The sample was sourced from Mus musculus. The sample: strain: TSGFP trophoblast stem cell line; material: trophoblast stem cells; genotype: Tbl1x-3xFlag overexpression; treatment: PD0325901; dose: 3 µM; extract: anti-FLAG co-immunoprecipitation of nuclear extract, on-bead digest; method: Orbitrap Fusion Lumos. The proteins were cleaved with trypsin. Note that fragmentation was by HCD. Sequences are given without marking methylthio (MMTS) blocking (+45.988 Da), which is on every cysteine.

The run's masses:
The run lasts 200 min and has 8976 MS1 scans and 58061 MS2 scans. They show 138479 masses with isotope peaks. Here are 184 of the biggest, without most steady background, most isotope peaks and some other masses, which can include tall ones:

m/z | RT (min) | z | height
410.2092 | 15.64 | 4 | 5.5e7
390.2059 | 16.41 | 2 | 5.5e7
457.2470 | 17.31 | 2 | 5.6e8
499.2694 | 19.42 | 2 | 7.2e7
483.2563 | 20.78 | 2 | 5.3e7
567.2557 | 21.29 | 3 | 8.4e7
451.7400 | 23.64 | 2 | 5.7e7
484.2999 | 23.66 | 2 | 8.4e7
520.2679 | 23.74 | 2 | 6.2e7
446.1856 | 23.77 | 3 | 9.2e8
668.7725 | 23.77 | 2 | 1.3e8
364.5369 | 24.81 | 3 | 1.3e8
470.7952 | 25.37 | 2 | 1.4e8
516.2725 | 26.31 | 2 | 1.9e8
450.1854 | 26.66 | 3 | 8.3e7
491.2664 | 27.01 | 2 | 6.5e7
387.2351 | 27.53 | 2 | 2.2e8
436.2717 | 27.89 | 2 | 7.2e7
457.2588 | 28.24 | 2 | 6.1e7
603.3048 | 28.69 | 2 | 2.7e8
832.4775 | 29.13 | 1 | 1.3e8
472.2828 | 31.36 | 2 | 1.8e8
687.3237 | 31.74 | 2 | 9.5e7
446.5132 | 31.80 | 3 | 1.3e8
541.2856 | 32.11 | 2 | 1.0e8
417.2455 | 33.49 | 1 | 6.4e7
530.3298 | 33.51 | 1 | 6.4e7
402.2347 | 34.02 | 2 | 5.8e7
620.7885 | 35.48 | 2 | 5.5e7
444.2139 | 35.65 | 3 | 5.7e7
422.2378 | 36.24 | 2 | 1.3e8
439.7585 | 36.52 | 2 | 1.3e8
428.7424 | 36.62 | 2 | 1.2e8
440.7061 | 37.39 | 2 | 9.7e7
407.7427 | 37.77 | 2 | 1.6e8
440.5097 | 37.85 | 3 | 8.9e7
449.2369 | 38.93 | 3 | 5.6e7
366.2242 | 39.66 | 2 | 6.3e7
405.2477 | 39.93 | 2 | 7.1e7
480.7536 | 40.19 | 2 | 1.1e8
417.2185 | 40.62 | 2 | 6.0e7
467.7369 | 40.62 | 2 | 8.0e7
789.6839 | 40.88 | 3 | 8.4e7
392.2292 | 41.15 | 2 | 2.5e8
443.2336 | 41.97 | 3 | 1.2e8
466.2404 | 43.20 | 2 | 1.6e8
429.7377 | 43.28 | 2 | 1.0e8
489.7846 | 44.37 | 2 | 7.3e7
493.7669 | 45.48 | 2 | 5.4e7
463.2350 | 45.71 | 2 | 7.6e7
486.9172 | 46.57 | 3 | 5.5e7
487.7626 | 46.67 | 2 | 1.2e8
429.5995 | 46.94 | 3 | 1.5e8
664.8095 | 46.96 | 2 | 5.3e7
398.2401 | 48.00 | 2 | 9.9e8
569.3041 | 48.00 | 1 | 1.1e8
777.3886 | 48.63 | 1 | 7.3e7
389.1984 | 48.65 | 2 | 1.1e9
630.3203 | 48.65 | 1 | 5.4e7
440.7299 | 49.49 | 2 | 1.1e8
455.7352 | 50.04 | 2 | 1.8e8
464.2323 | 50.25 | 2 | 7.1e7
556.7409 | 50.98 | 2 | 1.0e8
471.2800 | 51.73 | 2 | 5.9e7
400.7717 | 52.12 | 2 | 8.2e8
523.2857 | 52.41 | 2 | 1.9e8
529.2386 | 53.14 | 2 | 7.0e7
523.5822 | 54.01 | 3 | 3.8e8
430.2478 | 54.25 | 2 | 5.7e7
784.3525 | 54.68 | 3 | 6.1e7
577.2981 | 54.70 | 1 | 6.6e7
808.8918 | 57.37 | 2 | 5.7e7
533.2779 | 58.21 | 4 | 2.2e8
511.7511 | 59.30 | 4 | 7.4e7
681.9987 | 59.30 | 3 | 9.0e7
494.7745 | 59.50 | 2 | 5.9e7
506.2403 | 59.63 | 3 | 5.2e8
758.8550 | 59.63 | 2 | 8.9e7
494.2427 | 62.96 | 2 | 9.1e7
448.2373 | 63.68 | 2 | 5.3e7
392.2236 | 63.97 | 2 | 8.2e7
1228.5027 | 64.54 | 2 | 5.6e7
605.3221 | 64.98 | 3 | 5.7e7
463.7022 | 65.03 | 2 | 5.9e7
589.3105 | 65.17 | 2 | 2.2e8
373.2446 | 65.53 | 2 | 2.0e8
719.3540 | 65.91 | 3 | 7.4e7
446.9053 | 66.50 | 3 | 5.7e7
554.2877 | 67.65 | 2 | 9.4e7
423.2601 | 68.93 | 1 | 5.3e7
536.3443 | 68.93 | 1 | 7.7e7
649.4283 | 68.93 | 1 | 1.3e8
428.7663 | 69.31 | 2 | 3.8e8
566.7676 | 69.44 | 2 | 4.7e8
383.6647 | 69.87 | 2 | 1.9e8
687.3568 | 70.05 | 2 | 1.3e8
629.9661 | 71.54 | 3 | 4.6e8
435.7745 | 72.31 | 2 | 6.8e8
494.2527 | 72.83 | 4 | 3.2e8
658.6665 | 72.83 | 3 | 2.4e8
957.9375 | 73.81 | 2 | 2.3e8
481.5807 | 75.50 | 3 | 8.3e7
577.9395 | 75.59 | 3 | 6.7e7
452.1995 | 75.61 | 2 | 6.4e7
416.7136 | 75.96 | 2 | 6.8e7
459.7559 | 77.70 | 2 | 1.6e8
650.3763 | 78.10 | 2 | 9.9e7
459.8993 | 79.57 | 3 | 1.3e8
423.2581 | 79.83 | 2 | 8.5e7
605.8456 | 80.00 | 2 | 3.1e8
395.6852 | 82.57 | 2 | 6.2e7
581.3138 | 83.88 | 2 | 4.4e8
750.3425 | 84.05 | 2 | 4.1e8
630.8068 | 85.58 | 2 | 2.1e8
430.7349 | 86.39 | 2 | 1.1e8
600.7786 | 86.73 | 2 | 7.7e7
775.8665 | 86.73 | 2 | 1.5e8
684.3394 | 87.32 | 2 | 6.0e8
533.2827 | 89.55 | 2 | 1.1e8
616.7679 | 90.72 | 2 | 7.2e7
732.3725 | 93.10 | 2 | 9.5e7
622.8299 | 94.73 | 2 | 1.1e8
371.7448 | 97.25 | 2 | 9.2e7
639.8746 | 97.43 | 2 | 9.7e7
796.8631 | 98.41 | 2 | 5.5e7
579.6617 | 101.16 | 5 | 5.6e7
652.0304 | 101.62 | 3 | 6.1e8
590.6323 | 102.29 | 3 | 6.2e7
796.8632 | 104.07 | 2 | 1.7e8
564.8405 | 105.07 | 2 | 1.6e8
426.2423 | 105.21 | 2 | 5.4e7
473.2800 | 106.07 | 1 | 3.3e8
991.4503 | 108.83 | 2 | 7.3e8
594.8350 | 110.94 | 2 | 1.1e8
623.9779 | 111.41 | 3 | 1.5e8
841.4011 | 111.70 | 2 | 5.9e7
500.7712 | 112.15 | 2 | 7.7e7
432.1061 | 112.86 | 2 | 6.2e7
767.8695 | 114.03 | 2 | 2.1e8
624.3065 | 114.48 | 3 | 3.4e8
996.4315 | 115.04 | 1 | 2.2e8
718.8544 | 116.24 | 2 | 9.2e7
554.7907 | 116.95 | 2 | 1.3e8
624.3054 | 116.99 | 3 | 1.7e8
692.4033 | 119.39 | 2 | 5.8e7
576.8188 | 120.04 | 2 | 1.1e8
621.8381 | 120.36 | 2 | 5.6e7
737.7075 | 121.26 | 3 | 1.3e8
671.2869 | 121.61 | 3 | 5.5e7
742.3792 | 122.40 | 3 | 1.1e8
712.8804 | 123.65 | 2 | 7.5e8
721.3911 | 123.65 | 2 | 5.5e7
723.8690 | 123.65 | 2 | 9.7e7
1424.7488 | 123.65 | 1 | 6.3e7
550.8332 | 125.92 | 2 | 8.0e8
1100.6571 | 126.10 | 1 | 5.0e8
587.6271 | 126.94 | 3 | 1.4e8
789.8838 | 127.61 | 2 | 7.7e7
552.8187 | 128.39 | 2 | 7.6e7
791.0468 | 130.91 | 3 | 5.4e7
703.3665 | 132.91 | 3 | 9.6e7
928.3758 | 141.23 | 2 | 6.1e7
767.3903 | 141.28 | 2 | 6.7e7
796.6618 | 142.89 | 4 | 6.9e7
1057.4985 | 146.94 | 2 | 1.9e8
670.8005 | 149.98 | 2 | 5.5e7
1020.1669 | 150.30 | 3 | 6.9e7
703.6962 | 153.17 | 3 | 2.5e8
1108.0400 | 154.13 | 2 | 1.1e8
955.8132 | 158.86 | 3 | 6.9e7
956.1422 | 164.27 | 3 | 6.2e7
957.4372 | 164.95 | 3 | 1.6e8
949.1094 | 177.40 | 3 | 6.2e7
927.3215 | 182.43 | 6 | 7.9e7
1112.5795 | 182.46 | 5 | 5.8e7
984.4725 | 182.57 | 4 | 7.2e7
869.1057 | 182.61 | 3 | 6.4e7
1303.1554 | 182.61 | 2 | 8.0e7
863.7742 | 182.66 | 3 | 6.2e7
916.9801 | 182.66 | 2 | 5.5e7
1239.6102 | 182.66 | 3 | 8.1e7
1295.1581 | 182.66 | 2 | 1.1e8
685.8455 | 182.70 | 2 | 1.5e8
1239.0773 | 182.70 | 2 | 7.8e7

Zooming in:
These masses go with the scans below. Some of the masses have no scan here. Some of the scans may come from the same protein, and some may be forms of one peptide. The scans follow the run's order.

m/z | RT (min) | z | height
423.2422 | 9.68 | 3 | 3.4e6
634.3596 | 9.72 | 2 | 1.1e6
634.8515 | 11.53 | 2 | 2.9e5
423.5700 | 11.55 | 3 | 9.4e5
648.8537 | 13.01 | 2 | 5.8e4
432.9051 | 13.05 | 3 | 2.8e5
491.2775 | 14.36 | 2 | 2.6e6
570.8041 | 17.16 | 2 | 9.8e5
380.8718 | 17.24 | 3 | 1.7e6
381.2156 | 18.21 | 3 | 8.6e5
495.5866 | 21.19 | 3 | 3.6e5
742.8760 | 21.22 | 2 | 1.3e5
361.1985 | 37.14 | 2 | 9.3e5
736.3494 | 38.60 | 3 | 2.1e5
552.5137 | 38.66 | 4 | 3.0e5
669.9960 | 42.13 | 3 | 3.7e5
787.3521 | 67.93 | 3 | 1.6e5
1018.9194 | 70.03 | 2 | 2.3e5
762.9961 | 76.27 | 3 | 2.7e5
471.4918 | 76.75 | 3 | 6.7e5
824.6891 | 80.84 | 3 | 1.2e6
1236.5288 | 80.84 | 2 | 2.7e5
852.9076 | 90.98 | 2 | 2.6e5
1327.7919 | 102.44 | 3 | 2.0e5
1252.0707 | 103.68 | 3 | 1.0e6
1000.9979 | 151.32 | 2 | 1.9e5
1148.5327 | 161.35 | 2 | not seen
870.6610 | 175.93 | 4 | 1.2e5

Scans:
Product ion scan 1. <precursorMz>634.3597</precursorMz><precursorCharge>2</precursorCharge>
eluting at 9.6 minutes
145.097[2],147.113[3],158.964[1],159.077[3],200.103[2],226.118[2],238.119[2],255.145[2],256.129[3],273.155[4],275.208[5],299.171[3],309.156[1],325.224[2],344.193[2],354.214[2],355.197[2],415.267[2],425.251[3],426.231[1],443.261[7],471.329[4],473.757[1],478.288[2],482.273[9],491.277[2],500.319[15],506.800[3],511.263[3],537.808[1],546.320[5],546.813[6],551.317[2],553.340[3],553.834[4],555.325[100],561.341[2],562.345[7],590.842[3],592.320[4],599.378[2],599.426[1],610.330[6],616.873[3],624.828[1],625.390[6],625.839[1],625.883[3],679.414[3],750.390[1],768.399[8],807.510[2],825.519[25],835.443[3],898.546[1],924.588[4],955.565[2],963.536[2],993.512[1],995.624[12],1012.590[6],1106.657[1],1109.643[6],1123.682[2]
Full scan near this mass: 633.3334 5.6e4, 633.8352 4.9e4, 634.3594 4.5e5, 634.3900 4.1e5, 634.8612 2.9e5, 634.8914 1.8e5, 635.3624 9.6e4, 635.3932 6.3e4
What it could be:
* SAPGGGNKVPQKK: very strong
From: Nucleophosmin (Npm1, Q61937)
Labelled peaks: [(147.113, "y1"), (275.208, "y2"), (500.319, "y4"), (898.546, "y8"), (955.565, "y9"), (478.288, "y9^2+"), (1012.590, "y10"), (506.800, "y10^2+"), (1109.643, "y11"), (555.325, "y11^2+"), (590.842, "y12^2+"), (159.077, "b2"), (256.129, "b3"), (768.399, "b9"), (993.512, "b11"), (546.813, "y11-NH3^2+"), (238.119, "b3-H2O"), (750.390, "b9-H2O"), (226.118, "PQ internal"), (325.224, "KVP internal"), (354.214, "PQK internal"), (511.263, "PGGGNK internal")]

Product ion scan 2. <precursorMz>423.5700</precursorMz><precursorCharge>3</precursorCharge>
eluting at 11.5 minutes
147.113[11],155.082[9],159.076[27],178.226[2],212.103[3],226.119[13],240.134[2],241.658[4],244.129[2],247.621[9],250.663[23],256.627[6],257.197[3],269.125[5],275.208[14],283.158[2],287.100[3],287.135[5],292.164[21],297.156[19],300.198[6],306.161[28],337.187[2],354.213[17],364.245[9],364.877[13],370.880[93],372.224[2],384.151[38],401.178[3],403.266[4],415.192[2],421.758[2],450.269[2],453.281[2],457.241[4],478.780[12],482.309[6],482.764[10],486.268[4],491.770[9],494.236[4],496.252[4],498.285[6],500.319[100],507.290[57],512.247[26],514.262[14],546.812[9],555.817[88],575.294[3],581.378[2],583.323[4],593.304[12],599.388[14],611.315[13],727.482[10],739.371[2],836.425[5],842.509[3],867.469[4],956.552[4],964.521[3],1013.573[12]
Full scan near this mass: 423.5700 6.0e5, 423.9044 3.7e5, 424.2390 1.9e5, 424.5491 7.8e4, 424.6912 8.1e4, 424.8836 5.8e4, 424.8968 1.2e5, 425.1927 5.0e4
Against scan 1, the neutral mass is about 0.98 Da heavier. Recurring here: that scan's b2, y1, y2 and y4. Moved by the same mass, divided by the ion's charge: scan 1's y9 to 956.552, y9^2+ to 478.780, y10 to 1013.573, y10^2+ to 507.290, y11^2+ to 555.817.
What it could be:
* SAPGGGN(+0.98)KVPQKK: very strong
From: Nucleophosmin (Npm1, Q61937)
Labelled peaks: [(147.113, "y1"), (275.208, "y2"), (403.266, "y3"), (500.319, "y4"), (250.663, "y4^2+"), (599.388, "y5"), (300.198, "y5^2+"), (727.482, "y6"), (364.245, "y6^2+"), (842.509, "y7"), (421.758, "y7^2+"), (450.269, "y8^2+"), (956.552, "y9"), (478.780, "y9^2+"), (1013.573, "y10"), (507.290, "y10^2+"), (555.817, "y11^2+"), (370.880, "y11^3+"), (159.076, "b2"), (257.197, "y2-H2O"), (482.309, "y4-H2O"), (155.082, "PG internal"), (212.103, "PGG internal"), (226.119, "PQ internal"), (244.129, "N(+0.98)K internal"), (269.125, "PGGG internal"), (287.100, "GGGN(+0.98) internal"), (354.213, "PQK internal"), (384.151, "PGGGN(+0.98) internal"), (453.281, "KVPQ internal"), (512.247, "PGGGN(+0.98)K internal")]

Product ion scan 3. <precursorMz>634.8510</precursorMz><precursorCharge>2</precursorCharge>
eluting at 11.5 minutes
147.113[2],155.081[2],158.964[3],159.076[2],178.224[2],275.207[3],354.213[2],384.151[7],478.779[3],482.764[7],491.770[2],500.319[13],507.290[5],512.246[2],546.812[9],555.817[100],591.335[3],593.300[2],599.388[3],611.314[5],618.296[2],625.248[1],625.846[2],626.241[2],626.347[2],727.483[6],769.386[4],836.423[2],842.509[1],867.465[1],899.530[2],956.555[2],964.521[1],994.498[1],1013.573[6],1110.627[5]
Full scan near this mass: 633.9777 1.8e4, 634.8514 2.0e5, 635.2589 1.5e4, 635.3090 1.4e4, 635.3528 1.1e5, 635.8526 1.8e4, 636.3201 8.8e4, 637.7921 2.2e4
The same neutral mass as scan 2, in a different charge state and at about the same time. The peaks in common include that scan's y5, y6, y7, y9, y9^2+, y10, y10^2+ and y11^2+.
What it could be:
* SAPGGGN(+0.98)KVPQKK: very strong
From: Nucleophosmin (Npm1, Q61937)
Labelled peaks: [(147.113, "y1"), (275.207, "y2"), (500.319, "y4"), (599.388, "y5"), (727.483, "y6"), (842.509, "y7"), (899.530, "y8"), (956.555, "y9"), (478.779, "y9^2+"), (1013.573, "y10"), (507.290, "y10^2+"), (1110.627, "y11"), (555.817, "y11^2+"), (591.335, "y12^2+"), (159.076, "b2"), (769.386, "b9"), (994.498, "b11"), (625.846, "p-H2O^2+"), (155.081, "PG internal"), (354.213, "PQK internal"), (384.151, "PGGGN(+0.98) internal"), (512.246, "PGGGN(+0.98)K internal"), (626.347, "p-H2O^2+ isotope")]

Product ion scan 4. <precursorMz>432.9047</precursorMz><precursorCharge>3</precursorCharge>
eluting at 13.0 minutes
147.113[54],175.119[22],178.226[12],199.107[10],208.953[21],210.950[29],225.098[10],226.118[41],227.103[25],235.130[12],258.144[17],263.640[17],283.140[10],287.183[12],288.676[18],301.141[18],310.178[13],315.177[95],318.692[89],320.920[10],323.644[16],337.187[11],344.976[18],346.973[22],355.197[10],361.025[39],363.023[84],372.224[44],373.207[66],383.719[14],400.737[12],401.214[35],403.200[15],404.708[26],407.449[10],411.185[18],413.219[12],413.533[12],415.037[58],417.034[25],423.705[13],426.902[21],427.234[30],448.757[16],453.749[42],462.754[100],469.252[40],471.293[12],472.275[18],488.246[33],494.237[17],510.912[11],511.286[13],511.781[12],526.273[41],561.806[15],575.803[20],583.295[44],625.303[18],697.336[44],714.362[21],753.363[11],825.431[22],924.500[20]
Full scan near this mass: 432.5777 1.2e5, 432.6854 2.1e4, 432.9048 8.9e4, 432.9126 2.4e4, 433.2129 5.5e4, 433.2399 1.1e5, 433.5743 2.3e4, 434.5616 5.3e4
What it could be:
* RSAPGGGNKVPQ(+0.98)K: very strong
From: Nucleophosmin (Npm1, Q61937)
Labelled peaks: [(147.113, "y1"), (373.207, "y3"), (472.275, "y4"), (315.177, "b3"), (469.252, "b5"), (235.130, "b5^2+"), (526.273, "b6"), (263.640, "b6^2+"), (583.295, "b7"), (697.336, "b8"), (825.431, "b9"), (413.219, "b9^2+"), (924.500, "b10"), (462.754, "b10^2+"), (511.286, "b11^2+"), (575.803, "b12^2+"), (258.144, "y2-H2O"), (355.197, "y3-H2O"), (404.708, "b9-NH3^2+"), (453.749, "b10-H2O^2+"), (287.183, "a3"), (426.902, "p-H2O^3+"), (427.234, "p-NH3^3+"), (199.107, "PQ(+0.98)-CO internal"), (226.118, "APG internal"), (227.103, "PQ(+0.98) internal"), (283.140, "APGG internal")]

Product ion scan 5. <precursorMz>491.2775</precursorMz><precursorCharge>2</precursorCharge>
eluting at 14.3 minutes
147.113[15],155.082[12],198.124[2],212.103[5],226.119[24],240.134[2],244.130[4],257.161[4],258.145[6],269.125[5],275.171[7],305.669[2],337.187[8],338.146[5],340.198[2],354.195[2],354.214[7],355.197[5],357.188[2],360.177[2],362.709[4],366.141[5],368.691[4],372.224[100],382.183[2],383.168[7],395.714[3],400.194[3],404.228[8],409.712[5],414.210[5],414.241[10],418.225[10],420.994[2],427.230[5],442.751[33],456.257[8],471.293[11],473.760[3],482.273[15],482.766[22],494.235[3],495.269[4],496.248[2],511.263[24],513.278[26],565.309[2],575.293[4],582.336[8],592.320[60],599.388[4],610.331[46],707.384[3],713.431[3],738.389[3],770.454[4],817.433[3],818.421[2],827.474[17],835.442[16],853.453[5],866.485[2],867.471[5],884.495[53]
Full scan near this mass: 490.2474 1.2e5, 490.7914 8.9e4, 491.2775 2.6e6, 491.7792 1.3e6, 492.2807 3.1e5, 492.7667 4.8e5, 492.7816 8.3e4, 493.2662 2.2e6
What it could be:
* PGGGNKVPQK: very strong
From: Nucleophosmin (Npm1, Q61937)
Labelled peaks: [(147.113, "y1"), (275.171, "y2"), (372.224, "y3"), (471.293, "y4"), (599.388, "y5"), (713.431, "y6"), (770.454, "y7"), (827.474, "y8"), (414.241, "y8^2+"), (884.495, "y9"), (442.751, "y9^2+"), (155.082, "b2"), (212.103, "b3"), (269.125, "b4"), (383.168, "b5"), (511.263, "b6"), (610.331, "b7"), (305.669, "b7^2+"), (707.384, "b8"), (354.195, "b8^2+"), (835.442, "b9"), (418.225, "b9^2+"), (257.161, "y2-H2O"), (258.145, "y2-NH3"), (354.214, "y3-H2O"), (355.197, "y3-NH3"), (867.471, "y9-NH3"), (366.141, "b5-NH3"), (494.235, "b6-NH3"), (592.320, "b7-H2O"), (817.433, "b9-H2O"), (818.421, "b9-NH3"), (409.712, "b9-NH3^2+"), (582.336, "a7"), (482.273, "p-H2O^2+"), (482.766, "p-NH3^2+"), (198.124, "PQ-CO internal"), (226.119, "PQ internal"), (357.188, "GGNK internal")]

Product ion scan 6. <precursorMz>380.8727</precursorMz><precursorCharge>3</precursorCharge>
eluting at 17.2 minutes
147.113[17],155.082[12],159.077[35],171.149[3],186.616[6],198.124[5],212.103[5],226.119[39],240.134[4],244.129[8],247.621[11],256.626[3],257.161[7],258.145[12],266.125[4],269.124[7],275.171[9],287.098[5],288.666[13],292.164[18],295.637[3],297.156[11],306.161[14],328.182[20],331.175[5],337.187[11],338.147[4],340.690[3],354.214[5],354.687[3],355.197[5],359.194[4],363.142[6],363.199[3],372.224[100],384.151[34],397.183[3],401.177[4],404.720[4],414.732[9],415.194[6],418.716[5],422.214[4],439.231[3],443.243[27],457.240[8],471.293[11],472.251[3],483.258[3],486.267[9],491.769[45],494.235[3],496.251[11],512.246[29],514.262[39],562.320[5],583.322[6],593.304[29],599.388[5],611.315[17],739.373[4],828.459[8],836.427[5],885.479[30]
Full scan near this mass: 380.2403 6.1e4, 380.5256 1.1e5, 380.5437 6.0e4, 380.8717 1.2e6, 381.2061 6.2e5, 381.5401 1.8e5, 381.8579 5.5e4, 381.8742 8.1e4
Relative to scan 3, the neutral mass is about 128.09 Da lighter. Recurring here: scan 3's b2 and y1. Shifted by that mass, divided by the ion's charge: scan 3's y4 to 372.224 (y3 here), y5 to 471.293 (y4 here), y6 to 599.388 (y5 here), y9 to 828.459 (y8 here), y9^2+ to 414.732 (y8^2+ here).
What it could be:
* SAPGGGN(+0.98)KVPQK: strong
From: Nucleophosmin (Npm1, Q61937)
Labelled peaks: [(147.113, "y1"), (275.171, "y2"), (372.224, "y3"), (186.616, "y3^2+"), (471.293, "y4"), (599.388, "y5"), (828.459, "y8"), (414.732, "y8^2+"), (885.479, "y9"), (443.243, "y9^2+"), (491.769, "y10^2+"), (328.182, "y10^3+"), (159.077, "b2"), (257.161, "y2-H2O"), (258.145, "y2-NH3"), (354.214, "y3-H2O"), (355.197, "y3-NH3"), (483.258, "y10-NH3^2+"), (155.082, "PG internal"), (198.124, "PQ-CO internal"), (212.103, "PGG internal"), (226.119, "PQ internal"), (244.129, "N(+0.98)K internal"), (269.124, "PGGG internal"), (287.098, "GGGN(+0.98) internal"), (384.151, "PGGGN(+0.98) internal"), (512.246, "PGGGN(+0.98)K internal")]

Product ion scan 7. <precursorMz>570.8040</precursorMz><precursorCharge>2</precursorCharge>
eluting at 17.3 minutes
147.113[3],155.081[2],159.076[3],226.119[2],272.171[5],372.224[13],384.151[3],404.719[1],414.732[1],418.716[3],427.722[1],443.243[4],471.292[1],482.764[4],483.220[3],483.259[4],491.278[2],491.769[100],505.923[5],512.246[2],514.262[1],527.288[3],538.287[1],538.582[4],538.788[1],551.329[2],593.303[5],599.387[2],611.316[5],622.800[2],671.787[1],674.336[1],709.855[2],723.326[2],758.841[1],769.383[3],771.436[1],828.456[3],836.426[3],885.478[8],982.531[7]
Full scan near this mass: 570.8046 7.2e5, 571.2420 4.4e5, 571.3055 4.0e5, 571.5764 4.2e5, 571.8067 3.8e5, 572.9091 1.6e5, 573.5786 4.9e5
Same neutral mass as scan 6, in a different charge state and at about the same time. Shared peaks include that scan's y3, y4, y5, y8, y8^2+, y9, y9^2+ and y10^2+.
What it could be:
* SAPGGGN(+0.98)KVPQK: strong
From: Nucleophosmin (Npm1, Q61937)
Labelled peaks: [(147.113, "y1"), (372.224, "y3"), (471.292, "y4"), (599.387, "y5"), (771.436, "y7"), (828.456, "y8"), (414.732, "y8^2+"), (885.478, "y9"), (443.243, "y9^2+"), (982.531, "y10"), (491.769, "y10^2+"), (527.288, "y11^2+"), (159.076, "b2"), (769.383, "b9"), (483.259, "y10-NH3^2+"), (155.081, "PG internal"), (226.119, "PQ internal"), (384.151, "PGGGN(+0.98) internal"), (512.246, "PGGGN(+0.98)K internal")]

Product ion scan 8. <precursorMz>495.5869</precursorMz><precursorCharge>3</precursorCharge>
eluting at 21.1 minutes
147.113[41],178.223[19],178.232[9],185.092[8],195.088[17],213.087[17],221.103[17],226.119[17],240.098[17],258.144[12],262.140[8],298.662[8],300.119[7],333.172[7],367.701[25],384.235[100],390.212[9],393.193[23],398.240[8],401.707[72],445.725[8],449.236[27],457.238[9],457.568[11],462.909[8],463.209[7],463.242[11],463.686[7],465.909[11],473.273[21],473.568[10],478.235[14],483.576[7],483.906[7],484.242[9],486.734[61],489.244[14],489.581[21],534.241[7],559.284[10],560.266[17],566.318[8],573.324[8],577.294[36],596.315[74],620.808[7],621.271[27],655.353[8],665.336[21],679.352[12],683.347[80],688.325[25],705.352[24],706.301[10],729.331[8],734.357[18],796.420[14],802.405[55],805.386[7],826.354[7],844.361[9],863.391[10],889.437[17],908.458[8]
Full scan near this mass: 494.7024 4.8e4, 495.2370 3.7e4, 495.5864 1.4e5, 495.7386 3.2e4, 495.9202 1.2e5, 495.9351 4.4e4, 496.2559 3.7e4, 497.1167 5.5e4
What it could be:
* RLNPDSPQQSSQK: very strong
From: Holliday junction recognition protein (Hjurp, Q6PG16)
Labelled peaks: [(147.113, "y1"), (449.236, "y4"), (577.294, "y5"), (705.352, "y6"), (802.405, "y7"), (401.707, "y7^2+"), (889.437, "y8"), (384.235, "b3"), (596.315, "b5"), (298.662, "b5^2+"), (683.347, "b6"), (908.458, "b8"), (258.144, "y2-NH3"), (559.284, "y5-H2O"), (560.266, "y5-NH3"), (688.325, "y6-NH3"), (393.193, "y7-NH3^2+"), (665.336, "b6-H2O"), (333.172, "b6-H2O^2+"), (445.725, "b8-H2O^2+"), (655.353, "a6"), (489.581, "p-H2O^3+"), (185.092, "SP internal"), (213.087, "PD internal"), (226.119, "PQ internal"), (300.119, "PDS internal")]

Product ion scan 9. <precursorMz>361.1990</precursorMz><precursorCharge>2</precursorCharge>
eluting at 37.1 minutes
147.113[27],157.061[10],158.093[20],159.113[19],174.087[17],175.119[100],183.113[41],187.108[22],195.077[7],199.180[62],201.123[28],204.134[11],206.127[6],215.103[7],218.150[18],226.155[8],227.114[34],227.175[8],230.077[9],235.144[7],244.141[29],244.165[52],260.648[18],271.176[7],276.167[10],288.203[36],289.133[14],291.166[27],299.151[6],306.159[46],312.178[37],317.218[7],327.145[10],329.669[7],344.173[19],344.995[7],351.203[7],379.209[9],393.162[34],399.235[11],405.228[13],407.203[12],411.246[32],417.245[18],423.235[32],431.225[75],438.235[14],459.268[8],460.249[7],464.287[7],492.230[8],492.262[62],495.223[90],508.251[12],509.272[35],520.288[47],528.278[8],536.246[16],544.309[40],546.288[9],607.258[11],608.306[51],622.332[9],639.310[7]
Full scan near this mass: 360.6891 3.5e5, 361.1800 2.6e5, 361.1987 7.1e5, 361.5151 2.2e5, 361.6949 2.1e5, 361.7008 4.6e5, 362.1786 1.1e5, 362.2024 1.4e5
What it could be:
* LLGM(+15.99)SGK: very strong
From: Nucleophosmin (Npm1, Q61937)
Labelled peaks: [(147.113, "y1"), (204.134, "y2"), (291.166, "y3"), (495.223, "y5"), (608.306, "y6"), (227.175, "b2"), (187.108, "y2-NH3"), (431.225, "y5-CH4SO"), (544.309, "y6-CH4SO"), (199.180, "a2")]
Probable second peptide in the scan: SRYEEELR (3+), giving y1 175.119, b2 244.141, y2 288.203, b3 407.203, y3 417.245, b4 536.246, y4 546.288

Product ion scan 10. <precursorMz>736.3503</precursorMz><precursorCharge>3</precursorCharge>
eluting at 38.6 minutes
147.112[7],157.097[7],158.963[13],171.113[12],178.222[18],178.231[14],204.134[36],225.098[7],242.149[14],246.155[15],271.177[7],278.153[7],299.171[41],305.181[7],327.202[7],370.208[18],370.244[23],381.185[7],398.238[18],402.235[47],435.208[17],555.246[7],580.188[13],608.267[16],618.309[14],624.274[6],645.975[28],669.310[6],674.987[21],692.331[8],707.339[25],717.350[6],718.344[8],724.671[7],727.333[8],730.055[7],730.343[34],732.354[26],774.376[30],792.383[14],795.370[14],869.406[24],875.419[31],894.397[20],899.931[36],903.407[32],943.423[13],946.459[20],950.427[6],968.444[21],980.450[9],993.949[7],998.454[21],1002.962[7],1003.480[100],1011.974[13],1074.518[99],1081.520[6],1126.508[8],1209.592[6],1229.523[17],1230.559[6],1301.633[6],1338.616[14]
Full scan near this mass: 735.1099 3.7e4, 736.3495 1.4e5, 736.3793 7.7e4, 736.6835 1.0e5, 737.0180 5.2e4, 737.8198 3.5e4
What it could be:
* SPSHSQLSSGLQEHNSEPTGK: very strong
From: Holliday junction recognition protein (Hjurp, Q6PG16)
Labelled peaks: [(147.112, "y1"), (204.134, "y2"), (305.181, "y3"), (402.235, "y4"), (618.309, "y6"), (732.354, "y7"), (869.406, "y8"), (435.208, "y8^2+"), (998.454, "y9"), (1126.508, "y10"), (692.331, "y13^2+"), (792.383, "y15^2+"), (899.931, "y17^2+"), (645.975, "y18^3+"), (1011.974, "y19^2+"), (674.987, "y19^3+"), (707.339, "y20^3+"), (624.274, "b6"), (968.444, "b10"), (1081.520, "b11"), (1209.592, "b12"), (1338.616, "b13"), (795.370, "b15^2+"), (903.407, "b17^2+"), (980.450, "y9-H2O"), (555.246, "y10-NH3^2+"), (727.333, "y14-NH3^2+"), (1002.962, "y19-H2O^2+"), (894.397, "b9-NH3"), (950.427, "b10-H2O"), (943.423, "b18-NH3^2+"), (993.949, "b19-NH3^2+"), (157.097, "a2"), (730.343, "p-H2O^3+"), (171.113, "GL internal"), (225.098, "SH internal"), (242.149, "QL internal"), (299.171, "GLQ internal")]

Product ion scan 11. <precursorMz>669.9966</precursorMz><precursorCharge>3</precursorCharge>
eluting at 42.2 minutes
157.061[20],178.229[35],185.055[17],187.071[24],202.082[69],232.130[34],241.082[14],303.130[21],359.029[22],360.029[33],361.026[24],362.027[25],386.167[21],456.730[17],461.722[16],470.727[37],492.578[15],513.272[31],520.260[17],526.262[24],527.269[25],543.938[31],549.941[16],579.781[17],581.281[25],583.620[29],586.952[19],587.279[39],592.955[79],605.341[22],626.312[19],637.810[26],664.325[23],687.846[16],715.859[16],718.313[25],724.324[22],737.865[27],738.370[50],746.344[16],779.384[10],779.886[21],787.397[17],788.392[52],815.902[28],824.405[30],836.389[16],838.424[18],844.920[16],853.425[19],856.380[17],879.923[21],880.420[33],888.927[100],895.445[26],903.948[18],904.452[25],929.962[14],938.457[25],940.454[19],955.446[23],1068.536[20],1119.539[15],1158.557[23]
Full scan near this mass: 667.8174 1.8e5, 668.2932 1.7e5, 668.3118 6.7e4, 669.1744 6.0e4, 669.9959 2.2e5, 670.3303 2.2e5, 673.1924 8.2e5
What it could be:
* SNTTSKPSHLVDAHTAEVN: very strong
From: Histone-binding protein RBBP7 (Rbbp7, Q60973)
Labelled peaks: [(232.130, "y2"), (856.380, "y8"), (955.446, "y9"), (1068.536, "y10"), (853.425, "y16^2+"), (903.948, "y17^2+"), (202.082, "b2"), (303.130, "b3"), (940.454, "b9"), (470.727, "b9^2+"), (527.269, "b10^2+"), (738.370, "b14^2+"), (824.405, "b16^2+"), (888.927, "b17^2+"), (938.457, "b18^2+"), (724.324, "y7-NH3"), (526.262, "y10-NH3^2+"), (637.810, "y12-H2O^2+"), (844.920, "y16-NH3^2+"), (895.445, "y17-NH3^2+"), (185.055, "b2-NH3"), (386.167, "b4-H2O"), (461.722, "b9-H2O^2+"), (779.886, "b15-H2O^2+"), (815.902, "b16-NH3^2+"), (879.923, "b17-H2O^2+"), (880.420, "b17-NH3^2+"), (664.325, "p-NH3^3+"), (187.071, "DA internal"), (904.452, "y17^2+ isotope")]

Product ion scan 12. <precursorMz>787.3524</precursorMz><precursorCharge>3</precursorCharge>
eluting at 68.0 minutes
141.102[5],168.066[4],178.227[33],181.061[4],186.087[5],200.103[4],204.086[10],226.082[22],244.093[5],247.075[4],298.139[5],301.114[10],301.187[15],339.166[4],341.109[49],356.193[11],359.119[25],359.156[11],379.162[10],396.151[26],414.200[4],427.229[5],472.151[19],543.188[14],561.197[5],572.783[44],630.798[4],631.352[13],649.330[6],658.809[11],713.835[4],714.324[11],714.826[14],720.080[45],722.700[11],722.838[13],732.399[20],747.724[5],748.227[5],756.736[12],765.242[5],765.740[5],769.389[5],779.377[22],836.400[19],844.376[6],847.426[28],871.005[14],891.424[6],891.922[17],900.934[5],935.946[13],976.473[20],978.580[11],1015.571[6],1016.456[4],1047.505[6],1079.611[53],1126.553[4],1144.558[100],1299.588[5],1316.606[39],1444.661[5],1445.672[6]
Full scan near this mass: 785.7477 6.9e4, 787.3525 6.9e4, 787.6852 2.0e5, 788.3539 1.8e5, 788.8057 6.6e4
What it could be:
* ENDMAQNLQGDPAEDTSSRPGK: very strong
From: NUAK family SNF1-like kinase 2 (Nuak2, Q8BZN4)
Labelled peaks: [(301.187, "y3"), (631.352, "y6"), (732.399, "y7"), (847.426, "y8"), (976.473, "y9"), (1047.505, "y10"), (1144.558, "y11"), (572.783, "y11^2+"), (1316.606, "y13"), (658.809, "y13^2+"), (1444.661, "y14"), (722.838, "y14^2+"), (779.377, "y15^2+"), (836.400, "y16^2+"), (935.946, "y18^2+"), (244.093, "b2"), (359.119, "b3"), (561.197, "b5"), (1126.553, "y11-H2O"), (1299.588, "y13-NH3"), (713.835, "y14-H2O^2+"), (714.324, "y14-NH3^2+"), (891.424, "y17-H2O^2+"), (891.922, "y17-NH3^2+"), (226.082, "b2-H2O"), (341.109, "b3-H2O"), (472.151, "b4-H2O"), (543.188, "b5-H2O"), (186.087, "QG internal"), (200.103, "AQ internal"), (247.075, "DM internal"), (298.139, "PAE internal"), (301.114, "QGD internal"), (356.193, "QNL internal"), (414.200, "LQGD internal"), (427.229, "AQNL internal"), (714.826, "y14-NH3^2+ isotope"), (1445.672, "y14 isotope")]

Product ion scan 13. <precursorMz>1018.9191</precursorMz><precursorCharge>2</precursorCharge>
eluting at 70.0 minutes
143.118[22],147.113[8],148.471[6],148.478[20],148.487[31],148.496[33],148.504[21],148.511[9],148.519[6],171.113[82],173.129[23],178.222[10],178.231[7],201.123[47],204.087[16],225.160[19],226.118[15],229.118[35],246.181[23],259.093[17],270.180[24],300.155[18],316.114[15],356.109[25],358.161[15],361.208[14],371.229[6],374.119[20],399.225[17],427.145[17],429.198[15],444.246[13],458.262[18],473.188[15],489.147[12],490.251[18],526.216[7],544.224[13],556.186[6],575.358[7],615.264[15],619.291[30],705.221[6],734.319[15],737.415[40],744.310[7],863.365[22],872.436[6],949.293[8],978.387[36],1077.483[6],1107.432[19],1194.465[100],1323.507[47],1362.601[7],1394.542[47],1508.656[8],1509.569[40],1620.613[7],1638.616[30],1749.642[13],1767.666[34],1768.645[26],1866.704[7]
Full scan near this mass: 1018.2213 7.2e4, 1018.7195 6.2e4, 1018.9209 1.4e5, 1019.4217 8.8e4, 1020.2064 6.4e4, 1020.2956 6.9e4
What it could be:
* VAVEEDAESEDEDEEDVK: very strong
From: Nucleophosmin (Npm1, Q61937)
Labelled peaks: [(147.113, "y1"), (246.181, "y2"), (361.208, "y3"), (490.251, "y4"), (619.291, "y5"), (734.319, "y6"), (863.365, "y7"), (978.387, "y8"), (1107.432, "y9"), (1194.465, "y10"), (1323.507, "y11"), (1394.542, "y12"), (1509.569, "y13"), (1638.616, "y14"), (1767.666, "y15"), (171.113, "b2"), (270.180, "b3"), (399.225, "b4"), (1620.613, "y14-H2O"), (1749.642, "y15-H2O"), (143.118, "a2"), (371.229, "a4"), (201.123, "VE-CO internal"), (229.118, "VE internal"), (259.093, "EE internal"), (300.155, "AVE internal"), (316.114, "EDA internal"), (356.109, "EED-H2O internal"), (358.161, "VEE internal"), (374.119, "EED internal"), (429.198, "AVEE internal"), (473.188, "VEED internal"), (489.147, "EDED internal")]

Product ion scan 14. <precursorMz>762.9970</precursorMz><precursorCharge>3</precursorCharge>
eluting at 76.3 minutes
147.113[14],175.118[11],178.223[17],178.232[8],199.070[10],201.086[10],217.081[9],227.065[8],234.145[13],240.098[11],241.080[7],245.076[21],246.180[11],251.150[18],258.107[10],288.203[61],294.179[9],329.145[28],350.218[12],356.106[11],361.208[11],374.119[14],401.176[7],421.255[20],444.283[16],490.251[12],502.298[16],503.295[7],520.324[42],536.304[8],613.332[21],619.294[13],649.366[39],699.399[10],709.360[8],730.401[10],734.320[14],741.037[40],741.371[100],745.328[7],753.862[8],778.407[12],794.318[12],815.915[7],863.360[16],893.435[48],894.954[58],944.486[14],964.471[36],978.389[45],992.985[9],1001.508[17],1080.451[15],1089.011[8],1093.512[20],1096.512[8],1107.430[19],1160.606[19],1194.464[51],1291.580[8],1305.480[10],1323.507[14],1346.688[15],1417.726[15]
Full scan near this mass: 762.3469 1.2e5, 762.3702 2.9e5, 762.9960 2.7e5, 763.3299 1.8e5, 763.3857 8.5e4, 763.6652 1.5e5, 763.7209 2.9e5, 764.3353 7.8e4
Against scan 13, this peptide measures about 250.15 Da heavier. Recurring here: that scan's y4, y5, y6, y7, y8, y9, y10 and y11. Shifted by that mass: that scan's b2 to 421.255 (b4 here), b3 to 520.324 (b5 here), b4 to 649.366 (b6 here).
What it could be:
* HLVAVEEDAESEDEDEEDVK: very strong
From: Nucleophosmin (Npm1, Q61937)
Labelled peaks: [(147.113, "y1"), (246.180, "y2"), (361.208, "y3"), (490.251, "y4"), (619.294, "y5"), (734.320, "y6"), (863.360, "y7"), (978.389, "y8"), (1107.430, "y9"), (1194.464, "y10"), (1323.507, "y11"), (251.150, "b2"), (350.218, "b3"), (421.255, "b4"), (520.324, "b5"), (649.366, "b6"), (778.407, "b7"), (893.435, "b8"), (964.471, "b9"), (1093.512, "b10"), (1291.580, "b12-H2O"), (199.070, "ES-H2O internal"), (201.086, "AE internal"), (217.081, "ES internal"), (227.065, "ED-H2O internal"), (245.076, "ED internal"), (356.106, "EED-H2O internal"), (374.119, "EED internal")]

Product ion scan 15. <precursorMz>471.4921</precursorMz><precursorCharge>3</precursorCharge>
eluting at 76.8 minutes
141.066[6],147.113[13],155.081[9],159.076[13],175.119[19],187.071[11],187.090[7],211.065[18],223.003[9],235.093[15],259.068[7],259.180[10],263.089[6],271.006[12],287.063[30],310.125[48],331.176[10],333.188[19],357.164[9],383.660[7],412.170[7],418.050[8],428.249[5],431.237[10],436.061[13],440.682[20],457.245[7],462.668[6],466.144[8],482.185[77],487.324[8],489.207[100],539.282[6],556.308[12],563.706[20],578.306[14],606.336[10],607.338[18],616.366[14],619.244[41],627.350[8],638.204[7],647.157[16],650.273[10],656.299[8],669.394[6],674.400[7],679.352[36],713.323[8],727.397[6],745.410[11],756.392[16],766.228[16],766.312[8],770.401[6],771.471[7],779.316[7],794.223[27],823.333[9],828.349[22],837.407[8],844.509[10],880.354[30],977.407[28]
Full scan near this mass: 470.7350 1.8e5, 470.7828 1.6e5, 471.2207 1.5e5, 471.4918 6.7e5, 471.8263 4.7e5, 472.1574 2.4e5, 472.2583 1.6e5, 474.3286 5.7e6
What it could be:
* HCCPGGFHCSAR: very strong
From: Progranulin (Grn, P28798)
Labelled peaks: [(175.119, "y1"), (333.188, "y3"), (482.185, "y4"), (619.244, "y5"), (310.125, "y5^2+"), (766.312, "y6"), (383.660, "y6^2+"), (823.333, "y7"), (412.170, "y7^2+"), (880.354, "y8"), (440.682, "y8^2+"), (977.407, "y9"), (489.207, "y9^2+"), (563.706, "y10^2+"), (638.204, "y11^2+"), (287.063, "b2"), (436.061, "b3"), (647.157, "b6"), (794.223, "b7"), (466.144, "b8^2+"), (418.050, "b3-H2O"), (259.068, "a2"), (766.228, "a7"), (141.066, "SA-H2O internal"), (155.081, "PG internal"), (159.076, "SA internal")]

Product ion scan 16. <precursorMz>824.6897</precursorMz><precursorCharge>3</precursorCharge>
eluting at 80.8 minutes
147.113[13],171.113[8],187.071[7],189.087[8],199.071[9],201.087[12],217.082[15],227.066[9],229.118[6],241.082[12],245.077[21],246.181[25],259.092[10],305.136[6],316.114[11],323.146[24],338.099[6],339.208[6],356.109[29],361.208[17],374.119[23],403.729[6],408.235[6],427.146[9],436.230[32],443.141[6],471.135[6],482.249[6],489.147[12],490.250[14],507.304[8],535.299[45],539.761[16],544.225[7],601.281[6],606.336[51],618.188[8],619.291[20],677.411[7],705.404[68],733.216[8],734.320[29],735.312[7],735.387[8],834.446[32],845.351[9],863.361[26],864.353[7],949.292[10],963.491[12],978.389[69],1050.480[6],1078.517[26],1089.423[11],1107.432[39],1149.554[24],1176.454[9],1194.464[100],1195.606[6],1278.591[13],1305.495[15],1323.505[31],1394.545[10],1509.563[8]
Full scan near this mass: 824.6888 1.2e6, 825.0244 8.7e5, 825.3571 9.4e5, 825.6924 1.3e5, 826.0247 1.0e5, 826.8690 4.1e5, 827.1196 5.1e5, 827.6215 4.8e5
Against scan 14, the neutral mass is about 185.08 Da heavier. Shared peaks include that scan's y4, y5, y6, y7, y8, y9, y10 and y11. Moved by the same mass: scan 14's b2 to 436.230 (b4 here), b3 to 535.299 (b5 here), b4 to 606.336 (b6 here), b5 to 705.404 (b7 here), b6 to 834.446 (b8 here).
What it could be:
* GQHLVAVEEDAESEDEDEEDVK: very strong
From: Nucleophosmin (Npm1, Q61937)
Labelled peaks: [(147.113, "y1"), (246.181, "y2"), (361.208, "y3"), (490.250, "y4"), (619.291, "y5"), (734.320, "y6"), (863.361, "y7"), (978.389, "y8"), (1107.432, "y9"), (1194.464, "y10"), (1323.505, "y11"), (1394.545, "y12"), (1509.563, "y13"), (323.146, "b3"), (436.230, "b4"), (535.299, "b5"), (606.336, "b6"), (705.404, "b7"), (834.446, "b8"), (963.491, "b9"), (482.249, "b9^2+"), (1078.517, "b10"), (539.761, "b10^2+"), (1149.554, "b11"), (1278.591, "b12"), (601.281, "y5-H2O"), (845.351, "y7-H2O"), (1089.423, "y9-H2O"), (1176.454, "y10-H2O"), (1305.495, "y11-H2O"), (305.136, "b3-H2O"), (408.235, "a4"), (507.304, "a5"), (677.411, "a7"), (171.113, "VA internal"), (187.071, "DA internal"), (189.087, "ES-CO internal"), (199.071, "ES-H2O internal"), (201.087, "AE internal"), (217.082, "ES internal"), (227.066, "ED-H2O internal"), (229.118, "VE internal"), (241.082, "EE-H2O internal"), (245.077, "ED internal"), (259.092, "EE internal"), (316.114, "EDA internal"), (356.109, "EED-H2O internal"), (374.119, "EED internal"), (489.147, "EDED internal")]

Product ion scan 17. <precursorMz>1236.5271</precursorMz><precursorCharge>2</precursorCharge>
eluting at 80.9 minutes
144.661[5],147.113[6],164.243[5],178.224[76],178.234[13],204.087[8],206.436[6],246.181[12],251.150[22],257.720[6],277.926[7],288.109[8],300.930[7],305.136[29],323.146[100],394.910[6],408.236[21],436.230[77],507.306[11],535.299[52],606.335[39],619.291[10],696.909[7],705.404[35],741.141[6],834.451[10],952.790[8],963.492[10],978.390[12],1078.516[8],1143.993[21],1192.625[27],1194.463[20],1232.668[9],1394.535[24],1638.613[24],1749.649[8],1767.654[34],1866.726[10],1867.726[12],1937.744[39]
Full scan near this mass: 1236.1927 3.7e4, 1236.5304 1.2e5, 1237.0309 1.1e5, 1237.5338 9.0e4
Same neutral mass as scan 16, in a different charge state and at about the same time. The peaks in common include that scan's b9, b10, y1, y2, y5, y8, y10 and y12.
What it could be:
* GQHLVAVEEDAESEDEDEEDVK: very strong
From: Nucleophosmin (Npm1, Q61937)
Labelled peaks: [(147.113, "y1"), (246.181, "y2"), (619.291, "y5"), (978.390, "y8"), (1194.463, "y10"), (1394.535, "y12"), (1638.613, "y14"), (1767.654, "y15"), (1866.726, "y16"), (1937.744, "y17"), (1143.993, "y20^2+"), (323.146, "b3"), (436.230, "b4"), (535.299, "b5"), (606.335, "b6"), (705.404, "b7"), (834.451, "b8"), (963.492, "b9"), (1078.516, "b10"), (1749.649, "y15-H2O"), (305.136, "b3-H2O"), (408.236, "a4"), (507.306, "a5"), (251.150, "HL internal"), (1867.726, "y16 isotope")]

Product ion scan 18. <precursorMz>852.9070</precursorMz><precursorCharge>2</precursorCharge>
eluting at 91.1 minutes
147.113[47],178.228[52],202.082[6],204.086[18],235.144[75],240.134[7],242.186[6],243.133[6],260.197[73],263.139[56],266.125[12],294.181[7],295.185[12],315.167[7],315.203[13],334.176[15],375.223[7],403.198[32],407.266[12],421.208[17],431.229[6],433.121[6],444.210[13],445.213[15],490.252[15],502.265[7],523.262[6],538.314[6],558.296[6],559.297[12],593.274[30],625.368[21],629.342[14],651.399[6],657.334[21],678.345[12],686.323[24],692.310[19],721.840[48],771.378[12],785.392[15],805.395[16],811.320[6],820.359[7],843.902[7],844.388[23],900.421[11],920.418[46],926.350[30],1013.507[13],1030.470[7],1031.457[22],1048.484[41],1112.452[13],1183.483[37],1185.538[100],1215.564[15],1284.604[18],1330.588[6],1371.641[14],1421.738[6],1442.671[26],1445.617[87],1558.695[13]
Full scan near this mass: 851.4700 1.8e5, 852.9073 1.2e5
What it could be:
* LYGSKEFNNDCKLK: weak
From: Fibroblast growth factor 10 (Fgf10, O35565), if the peptide is right
Labelled peaks: [(147.113, "y1"), (260.197, "y2"), (1284.604, "y10"), (1371.641, "y11"), (686.323, "y11^2+"), (334.176, "b3"), (421.208, "b4"), (678.345, "b6"), (1445.617, "b12"), (1558.695, "b13"), (242.186, "y2-H2O"), (403.198, "b4-H2O"), (843.902, "p-H2O^2+"), (844.388, "p-NH3^2+")]

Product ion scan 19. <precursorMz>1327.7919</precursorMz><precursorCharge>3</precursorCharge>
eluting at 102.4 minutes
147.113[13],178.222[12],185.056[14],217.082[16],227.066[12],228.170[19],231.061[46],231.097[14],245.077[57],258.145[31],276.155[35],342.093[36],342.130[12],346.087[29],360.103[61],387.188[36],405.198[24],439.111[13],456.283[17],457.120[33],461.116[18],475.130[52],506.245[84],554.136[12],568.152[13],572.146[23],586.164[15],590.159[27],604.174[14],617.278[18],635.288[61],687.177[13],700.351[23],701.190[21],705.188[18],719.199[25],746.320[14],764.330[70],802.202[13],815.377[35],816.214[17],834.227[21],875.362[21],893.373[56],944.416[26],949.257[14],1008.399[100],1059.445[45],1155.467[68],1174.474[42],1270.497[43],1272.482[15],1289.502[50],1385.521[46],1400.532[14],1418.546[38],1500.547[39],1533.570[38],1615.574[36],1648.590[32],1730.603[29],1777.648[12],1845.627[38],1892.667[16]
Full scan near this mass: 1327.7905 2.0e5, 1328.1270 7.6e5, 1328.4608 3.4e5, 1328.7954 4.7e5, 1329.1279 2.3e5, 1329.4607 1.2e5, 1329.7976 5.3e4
What it could be:
* VKLDEDDEDDDEDDEDDEDDDDDDFDEEETEEK: very strong
From: Nucleophosmin (Npm1, Q61937)
Labelled peaks: [(147.113, "y1"), (276.155, "y2"), (405.198, "y3"), (506.245, "y4"), (635.288, "y5"), (764.330, "y6"), (893.373, "y7"), (1008.399, "y8"), (1155.467, "y9"), (1270.497, "y10"), (1385.521, "y11"), (1500.547, "y12"), (1615.574, "y13"), (1730.603, "y14"), (1845.627, "y15"), (228.170, "b2"), (456.283, "b4"), (700.351, "b6"), (815.377, "b7"), (944.416, "b8"), (1059.445, "b9"), (1174.474, "b10"), (1289.502, "b11"), (1418.546, "b12"), (1533.570, "b13"), (1648.590, "b14"), (1777.648, "b15"), (1892.667, "b16"), (258.145, "y2-H2O"), (387.188, "y3-H2O"), (617.278, "y5-H2O"), (746.320, "y6-H2O"), (875.362, "y7-H2O"), (1272.482, "b11-NH3"), (1400.532, "b12-H2O"), (217.082, "DE-CO internal"), (227.066, "DE-H2O internal"), (231.061, "DD internal"), (231.097, "ET internal"), (245.077, "DE internal"), (342.093, "DED-H2O internal"), (346.087, "DDD internal"), (360.103, "DED internal"), (461.116, "DDDD internal"), (475.130, "DEDD internal")]

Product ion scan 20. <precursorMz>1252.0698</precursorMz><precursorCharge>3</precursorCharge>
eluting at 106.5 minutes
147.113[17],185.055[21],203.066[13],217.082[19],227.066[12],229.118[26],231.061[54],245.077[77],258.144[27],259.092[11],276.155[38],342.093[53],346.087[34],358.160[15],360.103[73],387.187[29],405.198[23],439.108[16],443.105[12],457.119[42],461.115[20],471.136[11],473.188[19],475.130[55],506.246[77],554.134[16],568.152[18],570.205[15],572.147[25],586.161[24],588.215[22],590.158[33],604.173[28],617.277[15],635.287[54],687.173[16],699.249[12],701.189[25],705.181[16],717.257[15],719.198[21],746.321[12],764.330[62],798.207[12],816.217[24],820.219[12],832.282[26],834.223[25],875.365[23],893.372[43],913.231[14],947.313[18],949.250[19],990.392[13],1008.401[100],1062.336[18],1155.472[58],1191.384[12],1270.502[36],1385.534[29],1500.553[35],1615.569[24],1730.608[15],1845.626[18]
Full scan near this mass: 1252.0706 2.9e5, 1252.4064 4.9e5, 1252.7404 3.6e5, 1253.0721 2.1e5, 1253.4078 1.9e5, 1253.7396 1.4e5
Compared with scan 19, the neutral mass is about 227.17 Da lighter. The peaks in common include that scan's y8, y9, y10, y11, y12, y13, y14 and y15. Shifted by that mass: scan 19's b4 to 229.118 (b2 here), b6 to 473.188 (b4 here), b7 to 588.215 (b5 here), b8 to 717.257 (b6 here), b9 to 832.282 (b7 here).
What it could be:
* LDEDDEDDDEDDEDDEDDDDDDFDEEETEEK: very strong
From: Nucleophosmin (Npm1, Q61937)
Labelled peaks: [(147.113, "y1"), (276.155, "y2"), (405.198, "y3"), (506.246, "y4"), (635.287, "y5"), (764.330, "y6"), (893.372, "y7"), (1008.401, "y8"), (1155.472, "y9"), (1270.502, "y10"), (1385.534, "y11"), (1500.553, "y12"), (1615.569, "y13"), (1730.608, "y14"), (1845.626, "y15"), (229.118, "b2"), (358.160, "b3"), (473.188, "b4"), (588.215, "b5"), (717.257, "b6"), (832.282, "b7"), (947.313, "b8"), (1062.336, "b9"), (1191.384, "b10"), (258.144, "y2-H2O"), (387.187, "y3-H2O"), (617.277, "y5-H2O"), (746.321, "y6-H2O"), (875.365, "y7-H2O"), (990.392, "y8-H2O"), (570.205, "b5-H2O"), (699.249, "b6-H2O"), (203.066, "DD-CO internal"), (217.082, "DE-CO internal"), (227.066, "DE-H2O internal"), (231.061, "DD internal"), (245.077, "DE internal"), (259.092, "EE internal"), (342.093, "DED-H2O internal"), (346.087, "DDD internal"), (360.103, "DED internal"), (461.115, "DDDD internal"), (475.130, "DEDD internal")]

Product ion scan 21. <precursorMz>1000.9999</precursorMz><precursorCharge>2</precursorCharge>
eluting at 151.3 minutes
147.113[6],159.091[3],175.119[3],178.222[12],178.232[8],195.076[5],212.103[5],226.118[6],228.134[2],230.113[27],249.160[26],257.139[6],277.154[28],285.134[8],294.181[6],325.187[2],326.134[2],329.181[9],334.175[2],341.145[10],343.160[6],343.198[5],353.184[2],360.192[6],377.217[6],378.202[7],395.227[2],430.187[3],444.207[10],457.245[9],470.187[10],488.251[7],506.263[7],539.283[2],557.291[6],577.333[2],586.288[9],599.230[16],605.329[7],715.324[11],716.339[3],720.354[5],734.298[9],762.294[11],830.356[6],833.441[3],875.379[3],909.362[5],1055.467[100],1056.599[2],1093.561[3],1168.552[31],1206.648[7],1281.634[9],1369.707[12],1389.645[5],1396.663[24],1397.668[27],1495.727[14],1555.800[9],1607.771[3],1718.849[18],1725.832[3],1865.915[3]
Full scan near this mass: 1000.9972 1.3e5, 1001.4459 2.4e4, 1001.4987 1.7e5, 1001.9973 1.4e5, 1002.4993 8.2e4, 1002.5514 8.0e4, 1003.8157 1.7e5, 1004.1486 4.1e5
What it could be:
* YLTQVDILPQDEEYFK: very strong
From: Holliday junction recognition protein (Hjurp, Q6PG16)
Labelled peaks: [(147.113, "y1"), (294.181, "y2"), (457.245, "y3"), (586.288, "y4"), (715.324, "y5"), (830.356, "y6"), (1055.467, "y8"), (1168.552, "y9"), (1281.634, "y10"), (1396.663, "y11"), (1495.727, "y12"), (277.154, "b2"), (378.202, "b3"), (506.263, "b4"), (605.329, "b5"), (720.354, "b6"), (833.441, "b7"), (360.192, "b3-H2O"), (488.251, "b4-H2O"), (249.160, "a2"), (577.333, "a5"), (212.103, "TQ-H2O internal"), (226.118, "PQ internal"), (228.134, "QV internal"), (230.113, "TQ internal"), (325.187, "LTQ-H2O internal"), (329.181, "TQV internal"), (341.145, "PQD internal"), (343.160, "QVD internal"), (343.198, "LTQ internal"), (444.207, "TQVD internal"), (470.187, "PQDE internal"), (599.230, "PQDEE internal"), (762.294, "PQDEEY internal"), (1397.668, "y11 isotope")]

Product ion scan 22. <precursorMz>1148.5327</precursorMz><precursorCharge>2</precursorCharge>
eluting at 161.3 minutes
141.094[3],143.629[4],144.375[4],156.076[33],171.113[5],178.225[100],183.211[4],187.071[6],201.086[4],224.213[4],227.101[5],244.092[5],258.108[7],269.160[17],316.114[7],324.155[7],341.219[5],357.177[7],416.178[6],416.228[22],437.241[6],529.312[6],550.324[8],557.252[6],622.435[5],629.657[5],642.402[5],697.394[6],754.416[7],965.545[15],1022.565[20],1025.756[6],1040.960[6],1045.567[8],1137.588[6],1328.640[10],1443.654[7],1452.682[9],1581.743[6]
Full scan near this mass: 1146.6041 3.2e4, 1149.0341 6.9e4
What it could be:
* IGEEQSAEDAEDGPPELLFIH: very strong
From: Histone-binding protein RBBP7 (Rbbp7, Q60973)
Labelled peaks: [(156.076, "y1"), (269.160, "y2"), (416.228, "y3"), (529.312, "y4"), (642.402, "y5"), (965.545, "y8"), (1022.565, "y9"), (1137.588, "y10"), (1452.682, "y13"), (1581.743, "y14"), (171.113, "b2"), (557.252, "b5"), (316.114, "GEE internal"), (324.155, "PPE internal"), (416.178, "EQSA internal"), (437.241, "PPEL internal"), (550.324, "PPELL internal"), (697.394, "PPELLF internal")]

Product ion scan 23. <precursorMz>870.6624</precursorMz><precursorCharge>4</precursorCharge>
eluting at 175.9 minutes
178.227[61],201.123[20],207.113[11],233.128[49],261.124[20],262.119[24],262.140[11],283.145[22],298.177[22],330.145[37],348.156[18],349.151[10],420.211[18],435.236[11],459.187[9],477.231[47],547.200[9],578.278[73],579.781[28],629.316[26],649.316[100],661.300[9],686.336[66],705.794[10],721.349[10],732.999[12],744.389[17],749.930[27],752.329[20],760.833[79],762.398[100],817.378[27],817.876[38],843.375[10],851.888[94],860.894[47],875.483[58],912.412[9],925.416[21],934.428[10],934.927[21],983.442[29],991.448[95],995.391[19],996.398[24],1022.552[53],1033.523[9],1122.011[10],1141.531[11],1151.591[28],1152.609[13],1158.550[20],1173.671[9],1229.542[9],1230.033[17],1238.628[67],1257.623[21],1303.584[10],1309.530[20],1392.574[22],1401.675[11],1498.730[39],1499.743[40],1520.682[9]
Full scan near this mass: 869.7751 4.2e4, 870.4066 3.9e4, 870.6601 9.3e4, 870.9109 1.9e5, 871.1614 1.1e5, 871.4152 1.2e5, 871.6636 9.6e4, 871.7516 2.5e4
What it could be:
* PSHLVDAHTAEVNCLSFNPYSEFILATGSADK: very strong
From: Histone-binding protein RBBP7 (Rbbp7, Q60973)
Labelled peaks: [(262.140, "y2"), (420.211, "y4"), (477.231, "y5"), (578.278, "y6"), (649.316, "y7"), (762.398, "y8"), (875.483, "y9"), (1022.552, "y10"), (1151.591, "y11"), (1238.628, "y12"), (1498.730, "y14"), (435.236, "b4"), (1158.550, "b11"), (579.781, "b11^2+"), (1257.623, "b12"), (629.316, "b12^2+"), (686.336, "b13^2+"), (760.833, "b14^2+"), (817.378, "b15^2+"), (860.894, "b16^2+"), (934.428, "b17^2+"), (991.448, "b18^2+"), (661.300, "b18^3+"), (1229.542, "b22^2+"), (744.389, "y8-H2O"), (1303.584, "y24-NH3^2+"), (752.329, "b14-NH3^2+"), (851.888, "b16-H2O^2+"), (925.416, "b17-H2O^2+"), (201.123, "LS internal"), (233.128, "PY-CO internal"), (261.124, "PY internal"), (262.119, "FN internal"), (330.145, "PYS-H2O internal"), (348.156, "PYS internal"), (349.151, "SFN internal"), (817.876, "b15^2+ isotope"), (934.927, "b17^2+ isotope"), (1230.033, "b22^2+ isotope"), (1499.743, "y14 isotope")]

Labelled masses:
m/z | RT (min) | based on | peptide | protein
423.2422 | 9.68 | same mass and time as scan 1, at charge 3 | SAPGGGNKVPQKK | Npm1
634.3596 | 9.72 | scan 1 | SAPGGGNKVPQKK | Npm1
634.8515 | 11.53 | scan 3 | SAPGGGN(+0.98)KVPQKK | Npm1
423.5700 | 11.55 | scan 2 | SAPGGGN(+0.98)KVPQKK | Npm1
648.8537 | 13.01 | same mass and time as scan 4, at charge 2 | RSAPGGGNKVPQ(+0.98)K | Npm1
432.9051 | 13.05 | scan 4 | RSAPGGGNKVPQ(+0.98)K | Npm1
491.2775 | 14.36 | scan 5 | PGGGNKVPQK | Npm1
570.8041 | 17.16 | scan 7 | SAPGGGN(+0.98)KVPQK | Npm1
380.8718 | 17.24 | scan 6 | SAPGGGN(+0.98)KVPQK | Npm1
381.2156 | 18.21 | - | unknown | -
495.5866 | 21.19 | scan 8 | RLNPDSPQQSSQK | Hjurp
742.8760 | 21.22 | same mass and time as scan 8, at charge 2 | RLNPDSPQQSSQK | Hjurp
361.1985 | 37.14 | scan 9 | LLGM(+15.99)SGK | Npm1
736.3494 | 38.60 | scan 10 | SPSHSQLSSGLQEHNSEPTGK | Hjurp
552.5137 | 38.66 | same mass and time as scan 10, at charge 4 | SPSHSQLSSGLQEHNSEPTGK | Hjurp
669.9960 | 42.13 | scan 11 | SNTTSKPSHLVDAHTAEVN | Rbbp7
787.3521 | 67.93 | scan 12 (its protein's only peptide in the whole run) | ENDMAQNLQGDPAEDTSSRPGK | Nuak2 (rests on one peptide)
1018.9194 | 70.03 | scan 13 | VAVEEDAESEDEDEEDVK | Npm1
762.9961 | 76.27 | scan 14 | HLVAVEEDAESEDEDEEDVK | Npm1
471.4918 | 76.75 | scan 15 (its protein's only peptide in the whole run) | HCCPGGFHCSAR | Grn (rests on one peptide)
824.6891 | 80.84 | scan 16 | GQHLVAVEEDAESEDEDEEDVK | Npm1
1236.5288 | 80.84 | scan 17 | GQHLVAVEEDAESEDEDEEDVK | Npm1
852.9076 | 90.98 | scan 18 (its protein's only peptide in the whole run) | LYGSKEFNNDCKLK (only a guess) | Fgf10, if the peptide is right (rests on one peptide)
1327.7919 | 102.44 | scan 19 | VKLDEDDEDDDEDDEDDEDDDDDDFDEEETEEK | Npm1
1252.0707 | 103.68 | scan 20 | LDEDDEDDDEDDEDDEDDDDDDFDEEETEEK | Npm1
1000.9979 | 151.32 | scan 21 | YLTQVDILPQDEEYFK | Hjurp
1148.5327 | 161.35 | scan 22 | IGEEQSAEDAEDGPPELLFIH | Rbbp7
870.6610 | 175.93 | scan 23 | PSHLVDAHTAEVNCLSFNPYSEFILATGSADK | Rbbp7

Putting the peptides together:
- Scans 1, 2, 3, 4, 5, 6, 7, 9, 13, 14, 16, 17, 19 and 20: 10 peptides of Nucleophosmin (Npm1, Q61937). These scans cover residues 113-188 of its 292 residues.
- Scans 8, 10 and 21: 3 peptides of Holliday junction recognition protein (Hjurp, Q6PG16). These scans cover residues 134-149, 507-527 and 597-609 of its 667 residues.
- Scans 11, 22 and 23: 3 peptides of Histone-binding protein RBBP7 (Rbbp7, Q60973). These scans cover residues 258-295 and 349-369 of its 425 residues.